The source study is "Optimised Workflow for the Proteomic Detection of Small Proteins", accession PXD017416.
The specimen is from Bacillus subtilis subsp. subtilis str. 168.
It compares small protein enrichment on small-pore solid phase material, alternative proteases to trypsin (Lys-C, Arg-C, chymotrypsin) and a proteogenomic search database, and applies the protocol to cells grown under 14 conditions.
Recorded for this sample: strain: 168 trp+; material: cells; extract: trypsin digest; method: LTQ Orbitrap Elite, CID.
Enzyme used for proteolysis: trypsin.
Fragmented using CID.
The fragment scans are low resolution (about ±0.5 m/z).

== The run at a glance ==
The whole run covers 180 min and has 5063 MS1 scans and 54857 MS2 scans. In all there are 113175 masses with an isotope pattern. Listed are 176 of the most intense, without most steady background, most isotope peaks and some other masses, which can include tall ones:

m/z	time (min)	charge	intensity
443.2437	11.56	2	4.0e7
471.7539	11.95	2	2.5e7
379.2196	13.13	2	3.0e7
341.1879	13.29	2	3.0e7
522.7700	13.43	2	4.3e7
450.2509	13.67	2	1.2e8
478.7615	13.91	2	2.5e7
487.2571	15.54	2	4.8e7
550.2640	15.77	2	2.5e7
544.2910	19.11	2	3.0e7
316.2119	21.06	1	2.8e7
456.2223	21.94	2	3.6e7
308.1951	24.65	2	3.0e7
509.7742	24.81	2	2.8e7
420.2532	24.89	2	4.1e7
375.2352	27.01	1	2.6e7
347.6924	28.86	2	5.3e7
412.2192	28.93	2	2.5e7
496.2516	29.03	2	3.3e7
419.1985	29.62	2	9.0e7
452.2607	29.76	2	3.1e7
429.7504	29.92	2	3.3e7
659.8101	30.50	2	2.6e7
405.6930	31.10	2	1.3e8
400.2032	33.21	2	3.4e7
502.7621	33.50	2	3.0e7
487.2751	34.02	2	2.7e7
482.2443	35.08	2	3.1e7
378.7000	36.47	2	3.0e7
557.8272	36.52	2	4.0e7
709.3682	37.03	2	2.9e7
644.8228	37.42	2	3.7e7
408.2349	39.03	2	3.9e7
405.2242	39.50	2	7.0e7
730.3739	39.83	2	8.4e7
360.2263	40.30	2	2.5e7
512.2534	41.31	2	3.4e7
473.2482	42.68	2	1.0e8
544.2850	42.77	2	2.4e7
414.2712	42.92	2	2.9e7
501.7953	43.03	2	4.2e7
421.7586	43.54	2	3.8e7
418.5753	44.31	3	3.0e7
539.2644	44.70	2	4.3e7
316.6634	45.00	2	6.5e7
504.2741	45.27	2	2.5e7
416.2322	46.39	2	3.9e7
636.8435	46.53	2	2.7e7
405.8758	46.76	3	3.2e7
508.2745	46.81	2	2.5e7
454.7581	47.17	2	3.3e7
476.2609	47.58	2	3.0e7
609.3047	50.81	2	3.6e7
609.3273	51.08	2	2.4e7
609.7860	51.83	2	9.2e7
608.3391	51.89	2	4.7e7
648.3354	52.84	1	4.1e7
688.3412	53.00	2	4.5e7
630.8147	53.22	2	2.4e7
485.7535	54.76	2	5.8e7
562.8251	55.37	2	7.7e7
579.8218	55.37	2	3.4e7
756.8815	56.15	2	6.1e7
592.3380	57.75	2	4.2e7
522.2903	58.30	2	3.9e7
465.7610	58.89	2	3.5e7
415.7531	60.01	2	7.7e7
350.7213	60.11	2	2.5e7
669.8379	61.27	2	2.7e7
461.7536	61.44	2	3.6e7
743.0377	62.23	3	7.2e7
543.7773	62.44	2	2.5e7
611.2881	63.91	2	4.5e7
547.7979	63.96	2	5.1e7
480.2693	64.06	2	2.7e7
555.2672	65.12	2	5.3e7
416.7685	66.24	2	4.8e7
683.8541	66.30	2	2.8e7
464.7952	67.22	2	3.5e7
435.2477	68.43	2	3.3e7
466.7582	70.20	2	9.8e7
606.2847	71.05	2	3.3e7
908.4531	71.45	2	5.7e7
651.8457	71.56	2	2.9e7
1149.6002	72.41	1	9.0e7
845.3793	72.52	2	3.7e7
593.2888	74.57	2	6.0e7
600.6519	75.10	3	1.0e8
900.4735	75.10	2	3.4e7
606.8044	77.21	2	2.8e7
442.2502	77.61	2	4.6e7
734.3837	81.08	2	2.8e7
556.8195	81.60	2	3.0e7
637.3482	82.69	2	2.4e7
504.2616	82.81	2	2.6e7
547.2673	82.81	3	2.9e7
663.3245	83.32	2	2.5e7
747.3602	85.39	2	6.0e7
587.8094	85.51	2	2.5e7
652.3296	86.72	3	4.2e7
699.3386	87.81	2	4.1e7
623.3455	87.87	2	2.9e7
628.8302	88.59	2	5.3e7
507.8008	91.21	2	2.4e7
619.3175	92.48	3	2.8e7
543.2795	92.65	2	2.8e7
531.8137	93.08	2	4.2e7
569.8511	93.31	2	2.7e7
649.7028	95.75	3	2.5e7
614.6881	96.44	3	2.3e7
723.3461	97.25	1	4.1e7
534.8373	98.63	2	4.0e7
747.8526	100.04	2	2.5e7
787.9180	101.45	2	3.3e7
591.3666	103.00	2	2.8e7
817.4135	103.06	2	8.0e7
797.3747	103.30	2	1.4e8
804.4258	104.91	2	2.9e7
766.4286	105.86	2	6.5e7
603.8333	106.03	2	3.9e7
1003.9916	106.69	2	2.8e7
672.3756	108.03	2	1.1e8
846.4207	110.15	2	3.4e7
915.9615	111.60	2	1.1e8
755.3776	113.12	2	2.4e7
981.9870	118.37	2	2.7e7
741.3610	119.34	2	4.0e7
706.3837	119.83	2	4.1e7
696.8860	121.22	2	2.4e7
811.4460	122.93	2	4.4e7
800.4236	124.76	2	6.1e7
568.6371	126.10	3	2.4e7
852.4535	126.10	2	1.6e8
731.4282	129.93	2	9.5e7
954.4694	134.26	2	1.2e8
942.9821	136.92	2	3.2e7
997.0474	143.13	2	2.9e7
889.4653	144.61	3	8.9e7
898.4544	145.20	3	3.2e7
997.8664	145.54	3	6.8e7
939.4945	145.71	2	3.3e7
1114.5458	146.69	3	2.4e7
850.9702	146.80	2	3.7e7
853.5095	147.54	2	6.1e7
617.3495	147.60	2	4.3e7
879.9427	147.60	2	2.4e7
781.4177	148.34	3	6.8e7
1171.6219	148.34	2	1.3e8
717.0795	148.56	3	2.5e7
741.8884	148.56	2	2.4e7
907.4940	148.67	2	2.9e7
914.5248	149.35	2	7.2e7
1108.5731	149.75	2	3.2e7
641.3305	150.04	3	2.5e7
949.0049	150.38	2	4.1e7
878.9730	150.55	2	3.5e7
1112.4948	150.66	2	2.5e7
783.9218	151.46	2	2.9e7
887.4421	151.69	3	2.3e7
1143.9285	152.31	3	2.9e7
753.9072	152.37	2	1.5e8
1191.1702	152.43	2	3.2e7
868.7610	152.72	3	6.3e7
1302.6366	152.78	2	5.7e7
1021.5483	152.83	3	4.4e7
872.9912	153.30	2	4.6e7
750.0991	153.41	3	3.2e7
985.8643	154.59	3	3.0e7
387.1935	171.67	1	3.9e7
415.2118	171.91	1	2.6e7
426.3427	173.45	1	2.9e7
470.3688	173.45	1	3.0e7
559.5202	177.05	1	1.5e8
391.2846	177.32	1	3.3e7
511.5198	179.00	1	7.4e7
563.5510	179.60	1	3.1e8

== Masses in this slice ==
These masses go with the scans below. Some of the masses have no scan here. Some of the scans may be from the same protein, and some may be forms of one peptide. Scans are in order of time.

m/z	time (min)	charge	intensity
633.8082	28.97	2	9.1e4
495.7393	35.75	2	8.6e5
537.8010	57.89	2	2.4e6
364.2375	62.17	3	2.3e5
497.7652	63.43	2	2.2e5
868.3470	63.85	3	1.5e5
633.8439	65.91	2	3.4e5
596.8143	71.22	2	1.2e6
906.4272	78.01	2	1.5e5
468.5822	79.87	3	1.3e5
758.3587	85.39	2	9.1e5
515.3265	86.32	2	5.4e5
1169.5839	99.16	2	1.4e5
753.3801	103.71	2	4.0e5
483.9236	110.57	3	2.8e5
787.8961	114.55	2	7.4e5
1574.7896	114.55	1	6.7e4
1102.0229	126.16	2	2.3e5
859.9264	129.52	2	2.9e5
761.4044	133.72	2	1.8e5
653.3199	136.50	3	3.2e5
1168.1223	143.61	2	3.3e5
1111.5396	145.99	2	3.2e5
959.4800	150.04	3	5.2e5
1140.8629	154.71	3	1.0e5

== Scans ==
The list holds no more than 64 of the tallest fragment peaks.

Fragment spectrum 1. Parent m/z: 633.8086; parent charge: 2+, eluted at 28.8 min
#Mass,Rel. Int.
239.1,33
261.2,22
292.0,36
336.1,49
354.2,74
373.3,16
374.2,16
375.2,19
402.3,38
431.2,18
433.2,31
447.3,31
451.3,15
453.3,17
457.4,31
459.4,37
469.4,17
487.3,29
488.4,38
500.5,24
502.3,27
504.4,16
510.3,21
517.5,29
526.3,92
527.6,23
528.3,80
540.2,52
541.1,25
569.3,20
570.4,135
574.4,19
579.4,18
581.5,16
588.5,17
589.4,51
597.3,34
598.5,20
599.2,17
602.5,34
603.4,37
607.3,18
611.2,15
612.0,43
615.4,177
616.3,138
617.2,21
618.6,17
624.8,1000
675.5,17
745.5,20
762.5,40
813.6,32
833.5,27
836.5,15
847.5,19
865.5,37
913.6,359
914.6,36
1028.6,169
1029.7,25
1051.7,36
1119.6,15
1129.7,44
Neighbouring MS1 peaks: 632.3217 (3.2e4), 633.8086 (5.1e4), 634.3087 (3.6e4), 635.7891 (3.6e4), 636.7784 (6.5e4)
Match: HTDPAEVDNIR
Estimated confidence: almost certain
From: Blue-light photoreceptor (pfyP, O34627)
Peak assignments: {"b2": 239.1, "b3-H2O": 336.1, "b3": 354.2, "y3": 402.3, "y8++": 457.4, "y4": 517.5, "parent-H2O++": 624.8, "b8": 865.5, "y8": 913.6, "y8 M+1": 914.6, "y9": 1028.6, "y9 M+1": 1029.7, "y10": 1129.7}

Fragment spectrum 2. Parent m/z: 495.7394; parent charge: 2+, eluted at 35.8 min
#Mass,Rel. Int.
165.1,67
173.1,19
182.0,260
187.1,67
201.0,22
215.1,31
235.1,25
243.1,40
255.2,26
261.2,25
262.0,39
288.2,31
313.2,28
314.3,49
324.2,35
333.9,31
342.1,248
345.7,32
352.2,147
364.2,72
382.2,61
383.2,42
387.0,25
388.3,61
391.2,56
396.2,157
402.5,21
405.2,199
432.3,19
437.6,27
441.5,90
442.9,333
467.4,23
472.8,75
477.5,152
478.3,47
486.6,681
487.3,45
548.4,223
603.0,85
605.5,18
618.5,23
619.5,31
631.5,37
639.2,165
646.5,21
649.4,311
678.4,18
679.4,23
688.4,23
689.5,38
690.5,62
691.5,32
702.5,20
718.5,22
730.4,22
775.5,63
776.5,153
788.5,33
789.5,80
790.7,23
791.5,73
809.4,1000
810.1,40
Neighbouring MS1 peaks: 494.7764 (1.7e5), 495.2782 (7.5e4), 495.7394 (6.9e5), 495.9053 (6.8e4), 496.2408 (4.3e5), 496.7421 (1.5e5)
Match: TIHPVTC[Carbamidomethyl]Y
Estimated confidence: almost certain
From: Probable metallo-hydrolase YhfI (yhfI, O07607)
Peak assignments: {"y1": 182.0, "a2": 187.1, "b2": 215.1, "a3": 324.2, "y2": 342.1, "b3": 352.2, "b7-H2O++": 396.2, "b7++": 405.2, "parent-H2O++": 486.6, "b5": 548.4, "b6-H2O": 631.5, "y5": 639.2, "b6": 649.4, "y6": 776.5, "b7-H2O": 791.5, "b7": 809.4}

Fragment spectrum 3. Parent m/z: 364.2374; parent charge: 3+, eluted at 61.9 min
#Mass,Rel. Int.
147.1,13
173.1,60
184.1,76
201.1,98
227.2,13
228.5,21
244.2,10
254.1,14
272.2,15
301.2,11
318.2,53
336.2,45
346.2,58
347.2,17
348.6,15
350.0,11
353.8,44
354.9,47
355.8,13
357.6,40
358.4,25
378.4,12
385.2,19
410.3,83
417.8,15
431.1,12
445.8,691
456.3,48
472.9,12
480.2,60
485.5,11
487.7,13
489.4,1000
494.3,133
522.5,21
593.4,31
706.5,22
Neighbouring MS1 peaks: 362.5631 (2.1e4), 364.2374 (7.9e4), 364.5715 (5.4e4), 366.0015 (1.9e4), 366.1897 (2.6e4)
Match: ISALLHPLVK
Estimated confidence: almost certain
From: Cytochrome c biogenesis protein ResC (resC, P35162)
Peak assignments: {"a2": 173.1, "b2": 201.1, "b6++": 318.2, "y6++": 353.8, "y7++": 410.3, "y8++": 445.8, "y4": 456.3, "y9++": 489.4, "y5": 593.4, "y6": 706.5}

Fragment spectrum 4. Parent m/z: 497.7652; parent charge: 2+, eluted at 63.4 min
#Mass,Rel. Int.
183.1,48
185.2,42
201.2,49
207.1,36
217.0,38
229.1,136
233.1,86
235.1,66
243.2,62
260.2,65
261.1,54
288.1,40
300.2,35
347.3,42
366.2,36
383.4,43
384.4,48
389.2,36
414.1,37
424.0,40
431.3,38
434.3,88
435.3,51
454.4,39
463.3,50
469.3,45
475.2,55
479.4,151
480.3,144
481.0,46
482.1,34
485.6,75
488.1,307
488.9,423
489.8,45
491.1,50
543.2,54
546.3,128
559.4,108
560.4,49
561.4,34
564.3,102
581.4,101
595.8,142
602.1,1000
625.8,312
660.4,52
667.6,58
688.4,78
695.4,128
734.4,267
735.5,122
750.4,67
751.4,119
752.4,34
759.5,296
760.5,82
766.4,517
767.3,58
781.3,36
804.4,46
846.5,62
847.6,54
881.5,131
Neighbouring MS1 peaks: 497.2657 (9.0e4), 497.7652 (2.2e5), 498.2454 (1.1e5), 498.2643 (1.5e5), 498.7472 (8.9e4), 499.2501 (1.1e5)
Match: LDANFSSLK
Estimated confidence: almost certain
From: Blue-light photoreceptor (pfyP, O34627)
Peak assignments: {"a2": 201.2, "b2": 229.1, "y2-NH3": 243.2, "y2": 260.2, "b3": 300.2, "y3": 347.3, "y4": 434.3, "parent-H2O++": 488.9, "b5-H2O": 543.2, "y5-NH3": 564.3, "y5": 581.4, "y6": 695.4, "y7": 766.4, "y7 M+1": 767.3, "y8": 881.5}

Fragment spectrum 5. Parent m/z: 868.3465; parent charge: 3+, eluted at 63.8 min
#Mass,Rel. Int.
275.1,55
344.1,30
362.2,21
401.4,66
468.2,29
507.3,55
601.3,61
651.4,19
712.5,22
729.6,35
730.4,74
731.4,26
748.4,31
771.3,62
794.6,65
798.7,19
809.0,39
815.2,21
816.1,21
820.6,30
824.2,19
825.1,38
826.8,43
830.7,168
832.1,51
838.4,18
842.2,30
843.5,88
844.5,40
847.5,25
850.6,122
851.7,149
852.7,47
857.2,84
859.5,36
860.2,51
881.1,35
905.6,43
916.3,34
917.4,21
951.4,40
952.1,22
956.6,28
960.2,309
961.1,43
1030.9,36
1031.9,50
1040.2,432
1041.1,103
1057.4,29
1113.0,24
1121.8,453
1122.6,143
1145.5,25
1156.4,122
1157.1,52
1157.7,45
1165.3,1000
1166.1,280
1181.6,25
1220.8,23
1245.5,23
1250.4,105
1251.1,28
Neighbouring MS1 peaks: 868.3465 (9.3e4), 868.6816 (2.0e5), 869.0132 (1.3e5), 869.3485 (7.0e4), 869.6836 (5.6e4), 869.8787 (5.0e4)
Match: NC[Carbamidomethyl]SYC[Carbamidomethyl]SEDENC[Carbamidomethyl]NNLLEGYHPK
Estimated confidence: almost certain
From: Replicative helicase loader DnaI (dnaI, P06567)
Peak assignments: {"b2": 275.1, "b3-H2O": 344.1, "b3": 362.2, "y5": 601.3, "y6": 730.4, "y6 M+1": 731.4, "y13++": 794.6, "y20+++": 830.7, "y7": 843.5, "y7 M+1": 844.5, "y14++": 851.7, "b14++": 881.1, "y15++": 916.3, "y8": 956.6, "y16++": 960.2, "y17++": 1040.2, "y18++": 1121.8, "b9": 1145.5, "y19-H2O++ or y19-NH3++": 1156.4, "y19++": 1165.3}

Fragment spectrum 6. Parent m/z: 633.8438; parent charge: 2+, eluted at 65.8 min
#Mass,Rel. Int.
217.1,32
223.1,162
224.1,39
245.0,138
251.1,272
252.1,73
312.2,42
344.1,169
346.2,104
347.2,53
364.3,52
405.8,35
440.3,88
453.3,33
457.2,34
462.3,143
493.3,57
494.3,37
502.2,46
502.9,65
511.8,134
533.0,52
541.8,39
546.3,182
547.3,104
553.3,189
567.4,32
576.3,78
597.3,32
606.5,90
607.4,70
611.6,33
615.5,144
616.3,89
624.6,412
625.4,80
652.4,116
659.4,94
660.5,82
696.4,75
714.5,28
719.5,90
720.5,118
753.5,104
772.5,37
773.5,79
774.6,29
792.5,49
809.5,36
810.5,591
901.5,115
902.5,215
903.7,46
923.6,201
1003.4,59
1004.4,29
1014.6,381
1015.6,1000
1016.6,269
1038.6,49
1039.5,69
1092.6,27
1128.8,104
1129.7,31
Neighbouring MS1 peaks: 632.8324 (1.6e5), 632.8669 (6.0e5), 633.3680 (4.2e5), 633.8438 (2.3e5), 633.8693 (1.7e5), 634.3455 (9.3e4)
Match: DEVIGTVLQHR
Estimated confidence: almost certain
From: Replicative helicase loader DnaI (dnaI, P06567)
Peak assignments: {"a2": 217.1, "b2": 245.0, "y2": 312.2, "b3": 344.1, "y7++": 405.8, "y3": 440.3, "b4": 457.2, "y8++": 462.3, "y9++": 511.8, "y4": 553.3, "b6-H2O": 597.3, "b6": 615.5, "parent-H2O++": 624.6, "y5": 652.4, "b7-H2O": 696.4, "b7": 714.5, "y6": 753.5, "y7-H2O": 792.5, "b8-H2O": 809.5, "y7": 810.5, "y8": 923.6, "b10": 1092.6}

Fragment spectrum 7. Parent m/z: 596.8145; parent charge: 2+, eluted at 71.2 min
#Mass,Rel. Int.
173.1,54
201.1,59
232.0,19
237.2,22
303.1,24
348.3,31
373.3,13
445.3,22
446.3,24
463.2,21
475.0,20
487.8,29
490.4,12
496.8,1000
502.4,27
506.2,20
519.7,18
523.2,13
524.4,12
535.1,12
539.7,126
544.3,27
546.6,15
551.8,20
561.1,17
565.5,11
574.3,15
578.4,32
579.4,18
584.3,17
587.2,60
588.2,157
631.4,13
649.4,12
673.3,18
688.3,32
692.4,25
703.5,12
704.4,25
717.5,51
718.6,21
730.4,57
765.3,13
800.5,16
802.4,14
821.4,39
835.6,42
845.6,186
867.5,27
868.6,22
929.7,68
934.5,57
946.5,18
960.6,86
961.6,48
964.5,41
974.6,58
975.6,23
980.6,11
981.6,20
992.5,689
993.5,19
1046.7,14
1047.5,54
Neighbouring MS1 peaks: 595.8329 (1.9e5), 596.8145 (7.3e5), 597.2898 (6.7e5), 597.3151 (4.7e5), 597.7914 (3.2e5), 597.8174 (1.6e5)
Match: TVFN[Deamidated]GEVNIAK
Estimated confidence: almost certain
From: Probable metallo-hydrolase YhfI (yhfI, O07607)
Peak assignments: {"a2": 173.1, "b3": 348.3, "y4": 445.3, "b4-NH3": 446.3, "b4": 463.2, "y9++": 496.8, "y5": 544.3, "y8": 845.6, "y9-H2O": 974.6, "y9": 992.5, "y9 M+1": 993.5}

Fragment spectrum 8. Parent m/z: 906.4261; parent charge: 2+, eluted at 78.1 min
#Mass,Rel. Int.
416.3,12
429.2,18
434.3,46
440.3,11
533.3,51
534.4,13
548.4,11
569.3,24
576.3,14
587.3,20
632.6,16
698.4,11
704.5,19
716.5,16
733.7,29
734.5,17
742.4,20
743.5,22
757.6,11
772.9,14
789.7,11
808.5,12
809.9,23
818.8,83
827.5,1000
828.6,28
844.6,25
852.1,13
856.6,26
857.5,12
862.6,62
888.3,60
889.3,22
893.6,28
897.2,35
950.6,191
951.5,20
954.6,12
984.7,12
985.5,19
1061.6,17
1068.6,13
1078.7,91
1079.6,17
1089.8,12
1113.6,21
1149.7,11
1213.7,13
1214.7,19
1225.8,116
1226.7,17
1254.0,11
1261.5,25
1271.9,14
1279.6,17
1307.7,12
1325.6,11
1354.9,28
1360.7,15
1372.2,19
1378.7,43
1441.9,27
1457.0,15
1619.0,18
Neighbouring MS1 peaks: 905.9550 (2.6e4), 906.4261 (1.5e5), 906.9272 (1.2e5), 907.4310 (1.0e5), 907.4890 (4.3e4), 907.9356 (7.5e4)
Match: SAPDSEFQGC[Carbamidomethyl]TVVSSLK
Estimated confidence: almost certain
From: Dihydrofolate reductase (dfrA, P11045)
Peak assignments: {"y4": 434.3, "y5": 533.3, "y5 M+1": 534.4, "b6-H2O": 569.3, "y7": 733.7, "y15-H2O++": 818.8, "y15++": 827.5, "b8-H2O": 844.6, "b8": 862.6, "y8": 893.6, "y9": 950.6, "y9 M+1": 951.5, "y10": 1078.7, "y11": 1225.8, "y11 M+1": 1226.7, "b12-H2O": 1261.5, "y12": 1354.9, "b13": 1378.7, "y13": 1441.9}

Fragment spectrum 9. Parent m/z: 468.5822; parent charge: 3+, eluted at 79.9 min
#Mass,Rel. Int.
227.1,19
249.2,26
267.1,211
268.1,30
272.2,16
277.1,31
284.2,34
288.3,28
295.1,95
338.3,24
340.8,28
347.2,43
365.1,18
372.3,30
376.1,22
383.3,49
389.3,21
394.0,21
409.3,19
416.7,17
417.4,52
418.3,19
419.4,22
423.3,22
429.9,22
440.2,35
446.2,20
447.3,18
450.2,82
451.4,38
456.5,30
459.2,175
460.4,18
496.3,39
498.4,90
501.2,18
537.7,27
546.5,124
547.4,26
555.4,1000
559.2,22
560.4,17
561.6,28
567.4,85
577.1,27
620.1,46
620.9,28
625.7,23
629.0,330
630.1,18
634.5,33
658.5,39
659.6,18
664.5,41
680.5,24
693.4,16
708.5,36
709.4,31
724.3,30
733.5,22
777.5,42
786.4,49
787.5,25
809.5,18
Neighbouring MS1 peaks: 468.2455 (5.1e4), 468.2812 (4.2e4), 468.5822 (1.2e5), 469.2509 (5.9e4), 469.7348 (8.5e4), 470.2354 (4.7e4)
Match: FFNGEELAIVHK
Estimated confidence: almost certain
From: SPbeta prophage-derived uncharacterized protein YorC (yorC, O31910)
Peak assignments: {"a2 or y2-NH3": 267.1, "y2": 284.2, "b2": 295.1, "y6++": 340.8, "y3": 383.3, "y4": 496.3, "y9++": 498.4, "y10-H2O++": 546.5, "y10++": 555.4, "y5": 567.4, "y11++": 629.0, "y6": 680.5, "b6": 724.3, "y7": 809.5}

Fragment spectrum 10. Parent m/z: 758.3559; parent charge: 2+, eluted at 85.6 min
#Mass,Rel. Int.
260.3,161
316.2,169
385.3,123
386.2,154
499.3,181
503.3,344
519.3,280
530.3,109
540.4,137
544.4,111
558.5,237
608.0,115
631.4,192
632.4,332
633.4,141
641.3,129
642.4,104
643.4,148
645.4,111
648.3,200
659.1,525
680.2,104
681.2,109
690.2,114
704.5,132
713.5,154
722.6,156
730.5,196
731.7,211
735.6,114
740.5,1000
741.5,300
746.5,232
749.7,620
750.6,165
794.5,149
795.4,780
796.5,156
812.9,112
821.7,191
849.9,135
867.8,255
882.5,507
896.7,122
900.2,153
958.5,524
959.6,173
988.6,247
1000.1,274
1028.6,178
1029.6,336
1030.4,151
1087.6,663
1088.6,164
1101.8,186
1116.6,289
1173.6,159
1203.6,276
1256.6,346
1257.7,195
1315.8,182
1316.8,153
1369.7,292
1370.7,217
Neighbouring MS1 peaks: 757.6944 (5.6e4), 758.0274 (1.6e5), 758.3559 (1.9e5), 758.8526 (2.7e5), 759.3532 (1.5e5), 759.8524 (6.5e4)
Match: SIDIEYYEC[Carbamidomethyl]PVK
Estimated confidence: almost certain
From: Replicative helicase loader DnaI (dnaI, P06567)
Peak assignments: {"b3": 316.2, "y4": 503.3, "b5-H2O": 540.4, "y8++": 544.4, "b5": 558.5, "y5": 632.4, "y5 M+1": 633.4, "parent-H2O++": 749.7, "y6": 795.4, "y6 M+1": 796.5, "y7": 958.5, "y7 M+1": 959.6, "y8": 1087.6, "y8 M+1": 1088.6, "b9": 1173.6, "y10": 1315.8, "y10 M+1": 1316.8, "b11": 1369.7, "b11 M+1": 1370.7}

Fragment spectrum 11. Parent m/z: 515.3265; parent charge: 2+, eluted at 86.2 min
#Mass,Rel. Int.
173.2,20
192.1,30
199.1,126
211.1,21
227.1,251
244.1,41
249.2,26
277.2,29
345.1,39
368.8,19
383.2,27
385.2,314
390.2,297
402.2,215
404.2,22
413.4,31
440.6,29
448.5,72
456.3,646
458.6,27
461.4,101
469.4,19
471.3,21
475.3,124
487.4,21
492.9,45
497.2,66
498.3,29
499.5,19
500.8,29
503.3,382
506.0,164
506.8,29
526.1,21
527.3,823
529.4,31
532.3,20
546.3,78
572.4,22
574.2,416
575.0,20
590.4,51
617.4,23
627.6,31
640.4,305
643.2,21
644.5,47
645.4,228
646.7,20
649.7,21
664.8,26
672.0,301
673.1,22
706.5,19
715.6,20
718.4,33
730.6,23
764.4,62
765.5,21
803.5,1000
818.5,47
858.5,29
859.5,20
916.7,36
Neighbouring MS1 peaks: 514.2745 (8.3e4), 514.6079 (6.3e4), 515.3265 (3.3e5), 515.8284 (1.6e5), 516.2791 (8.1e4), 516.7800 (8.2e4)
Match: ILYLAAPIR
Estimated confidence: almost certain
From: Replicative helicase loader DnaI (dnaI, P06567)
Peak assignments: {"a2": 199.1, "b2": 227.1, "y3": 385.2, "b3": 390.2, "y7++": 402.2, "y4": 456.3, "a4": 475.3, "b4": 503.3, "parent-H2O++": 506.0, "y5": 527.3, "a5": 546.3, "b5": 574.2, "a6": 617.4, "y6": 640.4, "b6": 645.4, "y7": 803.5, "y8": 916.7}

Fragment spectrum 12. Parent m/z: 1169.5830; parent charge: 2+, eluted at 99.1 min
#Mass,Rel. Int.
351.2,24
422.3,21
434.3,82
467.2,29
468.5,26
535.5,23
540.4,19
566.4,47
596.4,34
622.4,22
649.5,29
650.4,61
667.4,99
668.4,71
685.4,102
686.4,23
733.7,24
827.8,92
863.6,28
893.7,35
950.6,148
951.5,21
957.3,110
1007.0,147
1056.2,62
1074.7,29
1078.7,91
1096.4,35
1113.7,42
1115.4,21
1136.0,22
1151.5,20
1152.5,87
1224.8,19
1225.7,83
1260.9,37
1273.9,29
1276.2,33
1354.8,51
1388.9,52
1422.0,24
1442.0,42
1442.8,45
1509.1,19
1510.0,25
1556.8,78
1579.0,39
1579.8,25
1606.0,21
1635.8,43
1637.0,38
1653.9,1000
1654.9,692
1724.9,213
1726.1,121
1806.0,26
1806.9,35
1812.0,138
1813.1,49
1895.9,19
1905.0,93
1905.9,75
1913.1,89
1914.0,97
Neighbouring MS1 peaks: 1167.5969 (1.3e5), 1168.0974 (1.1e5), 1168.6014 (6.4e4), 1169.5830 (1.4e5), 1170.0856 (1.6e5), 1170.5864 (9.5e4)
Relative to scan 8, the neutral mass is about 526.31 Da heavier. Recurring here: scan 8's y4, y7, y8, y9, y10, y11, y12 and y15++. Moved by the same mass: scan 8's b8 to 1388.9 (b13 here), b13 to 1905.0 (b18 here).
Match: NIVVTSAPDSEFQGC[Carbamidomethyl]TVVSSLK
Estimated confidence: almost certain
From: Dihydrofolate reductase (dfrA, P11045)
Peak assignments: {"y4": 434.3, "b6-H2O": 596.4, "b7-H2O": 667.4, "b7": 685.4, "b7 M+1": 686.4, "y7": 733.7, "y15++": 827.8, "y8": 893.7, "y9": 950.6, "y9 M+1": 951.5, "y18++": 957.3, "y19++": 1007.0, "y20++": 1056.2, "y10": 1078.7, "b11": 1113.7, "y11": 1225.7, "y12": 1354.8, "b13": 1388.9, "y14": 1556.8, "y15-H2O": 1635.8, "y15-H2O M+1": 1637.0, "y15": 1653.9, "y15 M+1": 1654.9, "y16": 1724.9, "y16 M+1": 1726.1, "b17": 1806.0, "b17 M+1": 1806.9, "y17": 1812.0, "y17 M+1": 1813.1, "y18-NH3": 1895.9, "b18": 1905.0, "b18 M+1": 1905.9, "y18": 1913.1, "y18 M+1": 1914.0}

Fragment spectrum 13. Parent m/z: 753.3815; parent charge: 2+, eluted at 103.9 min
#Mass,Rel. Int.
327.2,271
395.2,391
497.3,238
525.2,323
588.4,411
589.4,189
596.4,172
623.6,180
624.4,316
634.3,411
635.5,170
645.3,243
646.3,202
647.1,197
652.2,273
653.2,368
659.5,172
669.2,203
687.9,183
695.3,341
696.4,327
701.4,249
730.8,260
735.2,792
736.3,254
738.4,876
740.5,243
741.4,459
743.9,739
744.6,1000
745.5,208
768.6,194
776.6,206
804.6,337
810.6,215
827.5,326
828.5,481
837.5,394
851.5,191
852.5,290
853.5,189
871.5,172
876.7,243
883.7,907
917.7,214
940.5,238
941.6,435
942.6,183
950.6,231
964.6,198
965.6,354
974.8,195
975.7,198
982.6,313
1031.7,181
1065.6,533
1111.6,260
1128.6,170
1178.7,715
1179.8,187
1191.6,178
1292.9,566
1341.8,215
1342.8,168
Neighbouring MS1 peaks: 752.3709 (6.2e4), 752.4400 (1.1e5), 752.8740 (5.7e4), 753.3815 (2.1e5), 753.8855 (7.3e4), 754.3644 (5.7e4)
Match: NVNLDLVDEVGYR
Estimated confidence: almost certain
From: Cytochrome c biogenesis protein ResC (resC, P35162)
Peak assignments: {"y3": 395.2, "y6": 738.4, "parent-H2O++": 744.6, "b7": 768.6, "y7": 837.5, "b8": 883.7, "y8": 950.6, "y9": 1065.6, "b10": 1111.6, "y10": 1178.7, "y10 M+1": 1179.8, "y11": 1292.9}

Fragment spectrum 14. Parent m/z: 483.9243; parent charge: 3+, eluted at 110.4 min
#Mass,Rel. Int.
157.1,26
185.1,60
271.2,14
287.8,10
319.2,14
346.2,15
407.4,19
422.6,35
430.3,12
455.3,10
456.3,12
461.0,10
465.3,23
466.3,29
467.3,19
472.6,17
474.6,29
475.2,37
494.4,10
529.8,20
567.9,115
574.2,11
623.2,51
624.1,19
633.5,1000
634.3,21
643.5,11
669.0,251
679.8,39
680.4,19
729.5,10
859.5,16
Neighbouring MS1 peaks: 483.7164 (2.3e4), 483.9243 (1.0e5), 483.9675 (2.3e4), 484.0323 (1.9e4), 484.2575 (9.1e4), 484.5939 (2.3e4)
Match: LAMFQHVTDFLK
Estimated confidence: almost certain
From: Replicative helicase loader DnaI (dnaI, P06567)
Peak assignments: {"a2": 157.1, "b2": 185.1, "y10+++": 422.6, "y9++": 567.9, "y5": 623.2, "y5 M+1": 624.1, "y10++": 633.5, "y11++": 669.0}

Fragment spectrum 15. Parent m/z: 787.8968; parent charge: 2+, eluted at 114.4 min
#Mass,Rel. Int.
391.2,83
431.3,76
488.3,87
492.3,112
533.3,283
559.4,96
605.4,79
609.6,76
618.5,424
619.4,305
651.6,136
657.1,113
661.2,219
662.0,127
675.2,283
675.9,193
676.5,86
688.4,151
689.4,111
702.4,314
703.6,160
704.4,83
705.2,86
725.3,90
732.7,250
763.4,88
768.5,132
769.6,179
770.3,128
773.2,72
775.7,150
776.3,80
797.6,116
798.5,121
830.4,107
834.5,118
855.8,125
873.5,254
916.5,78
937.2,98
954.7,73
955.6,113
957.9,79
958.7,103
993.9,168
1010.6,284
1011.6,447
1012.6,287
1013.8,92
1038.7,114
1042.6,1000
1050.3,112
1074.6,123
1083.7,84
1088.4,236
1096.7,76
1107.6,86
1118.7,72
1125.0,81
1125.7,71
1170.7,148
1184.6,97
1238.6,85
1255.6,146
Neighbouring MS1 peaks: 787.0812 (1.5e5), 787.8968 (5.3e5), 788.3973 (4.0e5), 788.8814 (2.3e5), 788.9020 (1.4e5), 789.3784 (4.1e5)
Match: GIAYQPDQPLTAGPF
Estimated confidence: almost certain
From: Probable metallo-hydrolase YhfI (yhfI, O07607)
Peak assignments: {"y4": 391.2, "y5": 492.3, "b5": 533.3, "y6": 605.4, "y7": 702.4, "y7 M+1": 703.6, "y8": 830.4, "b8": 873.5, "y10": 1042.6, "b10": 1083.7, "y11": 1170.7, "b11": 1184.6, "b12-NH3": 1238.6, "b12": 1255.6}

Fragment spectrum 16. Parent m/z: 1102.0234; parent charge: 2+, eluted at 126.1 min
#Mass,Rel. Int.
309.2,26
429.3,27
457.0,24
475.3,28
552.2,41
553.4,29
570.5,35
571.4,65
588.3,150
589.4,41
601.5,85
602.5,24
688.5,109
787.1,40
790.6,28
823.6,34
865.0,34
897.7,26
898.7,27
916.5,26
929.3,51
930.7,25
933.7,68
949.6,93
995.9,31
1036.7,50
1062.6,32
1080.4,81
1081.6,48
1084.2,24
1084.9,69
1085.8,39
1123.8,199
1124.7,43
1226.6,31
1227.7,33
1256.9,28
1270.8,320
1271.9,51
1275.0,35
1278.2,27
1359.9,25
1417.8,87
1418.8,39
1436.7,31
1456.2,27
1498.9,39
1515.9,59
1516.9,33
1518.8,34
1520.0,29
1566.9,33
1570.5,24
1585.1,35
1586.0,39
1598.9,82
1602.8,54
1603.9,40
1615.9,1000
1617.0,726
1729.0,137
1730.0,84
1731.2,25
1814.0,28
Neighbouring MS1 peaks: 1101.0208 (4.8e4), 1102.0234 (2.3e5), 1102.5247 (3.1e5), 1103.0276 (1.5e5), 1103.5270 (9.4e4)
Match: MSQQLPTFFSSNFSPDELK
Estimated confidence: almost certain
From: Replicative helicase loader DnaI (dnaI, P06567)
Peak assignments: {"b4": 475.3, "b5-H2O": 570.5, "b5-NH3": 571.4, "b5": 588.3, "b5 M+1": 589.4, "y5": 601.5, "y5 M+1": 602.5, "y6": 688.5, "b8-NH3": 916.5, "y16++": 929.3, "b8": 933.7, "y8": 949.6, "b9-H2O": 1062.6, "y10": 1123.8, "y10 M+1": 1124.7, "y11": 1270.8, "y11 M+1": 1271.9, "y12": 1417.8, "y12 M+1": 1418.8, "b13-NH3": 1498.9, "b13": 1515.9, "b13 M+1": 1516.9, "y13": 1518.8, "y13 M+1": 1520.0, "y14-NH3": 1598.9, "b14": 1602.8, "b14 M+1": 1603.9, "y14": 1615.9, "y14 M+1": 1617.0, "y15": 1729.0, "y15 M+1": 1730.0}

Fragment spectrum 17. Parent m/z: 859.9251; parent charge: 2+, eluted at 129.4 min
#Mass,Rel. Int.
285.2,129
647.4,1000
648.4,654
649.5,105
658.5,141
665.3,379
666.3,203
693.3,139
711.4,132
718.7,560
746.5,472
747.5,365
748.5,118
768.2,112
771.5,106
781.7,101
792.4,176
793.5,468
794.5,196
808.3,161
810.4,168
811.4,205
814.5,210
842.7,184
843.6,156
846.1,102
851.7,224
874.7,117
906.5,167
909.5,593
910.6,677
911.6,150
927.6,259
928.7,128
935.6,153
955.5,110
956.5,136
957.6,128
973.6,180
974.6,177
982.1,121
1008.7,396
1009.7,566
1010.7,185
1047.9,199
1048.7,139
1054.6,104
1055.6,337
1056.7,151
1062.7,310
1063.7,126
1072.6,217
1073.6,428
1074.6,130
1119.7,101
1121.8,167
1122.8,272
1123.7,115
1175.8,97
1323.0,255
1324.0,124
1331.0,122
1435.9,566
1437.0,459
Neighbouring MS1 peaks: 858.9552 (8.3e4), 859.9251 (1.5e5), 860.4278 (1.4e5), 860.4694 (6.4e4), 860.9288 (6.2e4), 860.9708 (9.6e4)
Match: EYSSMIVYVPEFVR
Estimated confidence: highly likely
From: Replicative helicase loader DnaI (dnaI, P06567)
Peak assignments: {"y5": 647.4, "b6-H2O": 693.3, "b6": 711.4, "y6": 746.5, "b7-H2O": 792.4, "b7": 810.4, "y7": 909.5, "b8-H2O": 955.5, "b8": 973.6, "y8": 1008.7, "b9-H2O": 1054.6, "b9": 1072.6, "y9": 1121.8}

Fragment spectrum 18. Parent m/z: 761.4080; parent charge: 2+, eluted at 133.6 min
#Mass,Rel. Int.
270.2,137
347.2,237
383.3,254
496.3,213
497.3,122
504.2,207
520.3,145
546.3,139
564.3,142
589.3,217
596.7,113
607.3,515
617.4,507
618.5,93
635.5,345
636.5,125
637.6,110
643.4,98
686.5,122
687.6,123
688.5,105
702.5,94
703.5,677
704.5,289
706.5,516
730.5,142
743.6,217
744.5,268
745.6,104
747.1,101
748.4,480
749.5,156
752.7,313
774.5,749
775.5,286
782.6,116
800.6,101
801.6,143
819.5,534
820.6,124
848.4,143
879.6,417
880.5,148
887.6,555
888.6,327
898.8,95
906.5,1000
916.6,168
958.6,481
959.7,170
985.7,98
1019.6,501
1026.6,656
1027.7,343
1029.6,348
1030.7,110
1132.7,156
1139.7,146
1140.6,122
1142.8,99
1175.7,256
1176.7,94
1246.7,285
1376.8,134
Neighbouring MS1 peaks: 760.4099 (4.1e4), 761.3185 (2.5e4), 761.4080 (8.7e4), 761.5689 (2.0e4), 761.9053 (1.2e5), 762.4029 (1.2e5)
Match: TFMLAAIANELAEK
Estimated confidence: highly likely
From: Replicative helicase loader DnaI (dnaI, P06567)
Peak assignments: {"y3": 347.2, "b5-H2O": 546.3, "b5": 564.3, "y5": 589.3, "b6-H2O": 617.4, "b6-H2O M+1": 618.5, "b6": 635.5, "b6 M+1": 636.5, "y6-NH3": 686.5, "y6": 703.5, "y6 M+1": 704.5, "b7-H2O": 730.5, "b7": 748.4, "b7 M+1": 749.5, "parent-H2O++": 752.7, "y7": 774.5, "y7 M+1": 775.5, "b8-H2O": 801.6, "b8": 819.5, "b8 M+1": 820.6, "y8": 887.6, "y8 M+1": 888.6, "y9": 958.6, "y9 M+1": 959.7, "y10": 1029.6, "y10 M+1": 1030.7, "y11": 1142.8, "b11": 1175.7, "b11 M+1": 1176.7, "b12": 1246.7}

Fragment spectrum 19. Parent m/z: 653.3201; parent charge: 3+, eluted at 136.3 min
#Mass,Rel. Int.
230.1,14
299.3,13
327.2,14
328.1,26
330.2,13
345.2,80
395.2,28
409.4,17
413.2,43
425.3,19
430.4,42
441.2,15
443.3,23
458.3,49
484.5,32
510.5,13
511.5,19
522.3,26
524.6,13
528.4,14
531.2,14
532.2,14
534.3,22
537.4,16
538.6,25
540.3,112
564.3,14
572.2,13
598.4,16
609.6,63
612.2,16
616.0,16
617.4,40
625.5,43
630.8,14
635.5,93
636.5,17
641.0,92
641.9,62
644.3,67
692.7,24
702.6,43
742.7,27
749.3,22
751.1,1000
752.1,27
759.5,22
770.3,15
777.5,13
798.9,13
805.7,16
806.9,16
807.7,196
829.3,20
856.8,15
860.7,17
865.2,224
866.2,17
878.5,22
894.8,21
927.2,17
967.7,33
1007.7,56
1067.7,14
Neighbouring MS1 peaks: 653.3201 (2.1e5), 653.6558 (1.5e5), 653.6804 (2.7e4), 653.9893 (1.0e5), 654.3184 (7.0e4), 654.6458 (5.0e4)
Match: DNDLPWHLPNDLAYFK
Estimated confidence: almost certain
From: Dihydrofolate reductase (dfrA, P11045)
Peak assignments: {"b3-NH3": 328.1, "b3": 345.2, "b4": 458.3, "y8++": 484.5, "y11++": 702.6, "y12++": 751.1, "y13++": 807.7, "y14++": 865.2, "b7": 878.5, "y8": 967.7}

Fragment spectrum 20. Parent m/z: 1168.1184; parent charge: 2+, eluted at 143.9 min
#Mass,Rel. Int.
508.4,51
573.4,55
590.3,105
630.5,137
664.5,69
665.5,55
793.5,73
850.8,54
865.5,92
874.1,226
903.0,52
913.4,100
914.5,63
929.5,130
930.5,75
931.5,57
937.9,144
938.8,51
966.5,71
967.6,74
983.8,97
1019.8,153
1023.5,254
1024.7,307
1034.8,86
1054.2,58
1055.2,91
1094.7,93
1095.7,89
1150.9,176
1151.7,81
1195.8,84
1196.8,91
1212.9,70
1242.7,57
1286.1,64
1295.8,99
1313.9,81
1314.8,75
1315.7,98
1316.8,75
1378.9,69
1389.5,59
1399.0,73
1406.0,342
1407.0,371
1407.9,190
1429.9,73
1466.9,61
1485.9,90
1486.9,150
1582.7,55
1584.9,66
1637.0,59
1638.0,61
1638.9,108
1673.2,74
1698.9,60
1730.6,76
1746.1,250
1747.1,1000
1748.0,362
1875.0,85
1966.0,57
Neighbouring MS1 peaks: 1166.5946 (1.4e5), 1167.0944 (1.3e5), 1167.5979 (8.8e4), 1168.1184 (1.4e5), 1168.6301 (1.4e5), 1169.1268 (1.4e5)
Match: [Carbamidomethyl]-GIAYQPDQPLTAGPFTITFLK
Estimated confidence: more likely than not
From: Probable metallo-hydrolase YhfI (yhfI, O07607), if the peptide is right
Peak assignments: {"y4": 508.4, "b5-NH3": 573.4, "b5": 590.3, "b8-NH3": 913.4, "b8-NH3 M+1": 914.5, "y17++": 937.9, "y8": 966.5, "y9": 1023.5, "y10": 1094.7, "y11": 1195.8, "b12-NH3": 1295.8, "y13": 1406.0, "y13 M+1": 1407.0, "b14": 1466.9, "y16": 1746.1}

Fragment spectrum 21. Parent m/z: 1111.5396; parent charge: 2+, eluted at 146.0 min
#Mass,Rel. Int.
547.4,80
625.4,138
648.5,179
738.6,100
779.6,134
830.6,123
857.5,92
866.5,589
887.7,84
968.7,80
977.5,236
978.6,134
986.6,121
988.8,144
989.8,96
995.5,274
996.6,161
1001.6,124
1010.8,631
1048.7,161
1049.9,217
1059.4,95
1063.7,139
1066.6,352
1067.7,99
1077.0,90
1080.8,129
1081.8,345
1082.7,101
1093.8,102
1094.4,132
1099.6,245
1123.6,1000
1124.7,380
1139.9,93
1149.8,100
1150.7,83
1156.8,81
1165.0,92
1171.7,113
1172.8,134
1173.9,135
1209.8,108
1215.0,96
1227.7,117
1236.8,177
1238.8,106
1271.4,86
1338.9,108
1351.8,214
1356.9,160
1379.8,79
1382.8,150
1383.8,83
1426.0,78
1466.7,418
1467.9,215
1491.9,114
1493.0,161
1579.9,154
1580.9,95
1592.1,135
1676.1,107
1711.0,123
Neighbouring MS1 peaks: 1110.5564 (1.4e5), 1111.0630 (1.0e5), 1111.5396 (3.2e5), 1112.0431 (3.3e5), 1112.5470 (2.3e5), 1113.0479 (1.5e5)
Match: TTPVLMLDDIGAESMTSWVR
Estimated confidence: highly likely
From: Replicative helicase loader DnaI (dnaI, P06567)
Peak assignments: {"y4": 547.4, "b6-H2O": 625.4, "y5": 648.5, "b7-H2O": 738.6, "y6": 779.6, "y7": 866.5, "b9-H2O": 968.7, "y8-H2O": 977.5, "b9": 986.6, "y8": 995.5, "y8 M+1": 996.6, "y18++": 1010.8, "y9": 1066.6, "y9 M+1": 1067.7, "b10": 1099.6, "y10": 1123.6, "y10 M+1": 1124.7, "b11": 1156.8, "b12-H2O": 1209.8, "b12": 1227.7, "y11": 1236.8, "y12": 1351.8, "b13": 1356.9, "b14-H2O": 1426.0, "y13": 1466.7, "y13 M+1": 1467.9, "y14": 1579.9, "y14 M+1": 1580.9, "y15": 1711.0}

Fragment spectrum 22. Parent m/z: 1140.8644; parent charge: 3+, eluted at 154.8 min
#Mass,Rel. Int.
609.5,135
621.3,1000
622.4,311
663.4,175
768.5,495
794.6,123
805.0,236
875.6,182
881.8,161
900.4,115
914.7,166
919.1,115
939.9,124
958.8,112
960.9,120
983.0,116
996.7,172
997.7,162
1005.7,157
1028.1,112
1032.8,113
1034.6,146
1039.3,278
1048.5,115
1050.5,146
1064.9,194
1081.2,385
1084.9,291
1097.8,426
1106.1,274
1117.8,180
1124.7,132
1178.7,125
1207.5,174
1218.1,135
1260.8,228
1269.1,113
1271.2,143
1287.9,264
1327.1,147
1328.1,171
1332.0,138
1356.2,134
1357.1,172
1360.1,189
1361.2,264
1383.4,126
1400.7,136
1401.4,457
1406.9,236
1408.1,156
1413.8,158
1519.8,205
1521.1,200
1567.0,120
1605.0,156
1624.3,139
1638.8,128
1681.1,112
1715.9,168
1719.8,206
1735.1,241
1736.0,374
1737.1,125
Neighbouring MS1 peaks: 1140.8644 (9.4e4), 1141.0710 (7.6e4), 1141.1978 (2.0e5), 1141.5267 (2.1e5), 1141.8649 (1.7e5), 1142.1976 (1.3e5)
Match: DVLDIC[Carbamidomethyl]SGPEEC[Carbamidomethyl]FVIGGAQLYTDLFPYADR
Estimated confidence: highly likely
From: Dihydrofolate reductase (dfrA, P11045)
Peak assignments: {"y5": 621.3, "y5 M+1": 622.4, "y6": 768.5, "y7": 881.8, "b18++": 960.9, "y8": 996.7, "b20++": 1081.2, "y9": 1097.8, "y10": 1260.8, "b24++": 1327.1, "b25++": 1400.7, "b15": 1735.1}

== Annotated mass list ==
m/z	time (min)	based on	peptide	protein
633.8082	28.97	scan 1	HTDPAEVDNIR	pfyP
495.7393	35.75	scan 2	TIHPVTC[Carbamidomethyl]Y	yhfI
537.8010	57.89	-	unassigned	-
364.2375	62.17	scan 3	ISALLHPLVK	resC
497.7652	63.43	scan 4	LDANFSSLK	pfyP
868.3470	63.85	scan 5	NC[Carbamidomethyl]SYC[Carbamidomethyl]SEDENC[Carbamidomethyl]NNLLEGYHPK	dnaI
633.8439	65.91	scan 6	DEVIGTVLQHR	dnaI
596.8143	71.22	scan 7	TVFN[Deamidated]GEVNIAK	yhfI
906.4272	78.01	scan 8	SAPDSEFQGC[Carbamidomethyl]TVVSSLK	dfrA
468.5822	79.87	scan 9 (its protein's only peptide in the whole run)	FFNGEELAIVHK	yorC (rests on one peptide)
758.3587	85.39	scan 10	SIDIEYYEC[Carbamidomethyl]PVK	dnaI
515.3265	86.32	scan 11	ILYLAAPIR	dnaI
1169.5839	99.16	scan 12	NIVVTSAPDSEFQGC[Carbamidomethyl]TVVSSLK	dfrA
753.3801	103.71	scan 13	NVNLDLVDEVGYR	resC
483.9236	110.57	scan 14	LAMFQHVTDFLK	dnaI
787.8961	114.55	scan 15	GIAYQPDQPLTAGPF	yhfI
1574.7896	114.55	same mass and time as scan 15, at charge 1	GIAYQPDQPLTAGPF	yhfI
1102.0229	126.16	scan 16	MSQQLPTFFSSNFSPDELK	dnaI
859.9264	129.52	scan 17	EYSSMIVYVPEFVR	dnaI
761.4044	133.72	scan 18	TFMLAAIANELAEK	dnaI
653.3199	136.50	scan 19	DNDLPWHLPNDLAYFK	dfrA
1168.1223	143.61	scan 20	[Carbamidomethyl]-GIAYQPDQPLTAGPFTITFLK (uncertain)	yhfI, if the peptide is right
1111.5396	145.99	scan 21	TTPVLMLDDIGAESMTSWVR	dnaI
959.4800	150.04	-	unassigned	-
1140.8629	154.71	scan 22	DVLDIC[Carbamidomethyl]SGPEEC[Carbamidomethyl]FVIGGAQLYTDLFPYADR	dfrA

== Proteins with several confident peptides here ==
- Scans 1 and 4: 2 peptides of Blue-light photoreceptor (pfyP, O34627). These scans cover residues 69-79 and 238-246 of its 261 residues.
- Scans 2, 7 and 15: 3 peptides of Probable metallo-hydrolase YhfI (yhfI, O07607). These scans cover residues 111-125, 132-139 and 227-237 of its 244 residues. Scan 20 may belong here too.
- Scans 3 and 13: 2 peptides of Cytochrome c biogenesis protein ResC (resC, P35162). These scans cover residues 278-300 of its 391 residues.
- Scans 5, 6, 10, 11, 14, 16, 17, 18 and 21: 9 peptides of Replicative helicase loader DnaI (dnaI, P06567). These scans cover residues 66-86, 93-104, 142-153, 175-202, 222-271 and 294-302 of its 311 residues.
- Scans 8, 12, 19 and 22: 4 peptides of Dihydrofolate reductase (dfrA, P11045). These scans cover residues 17-32 and 59-110 of its 168 residues.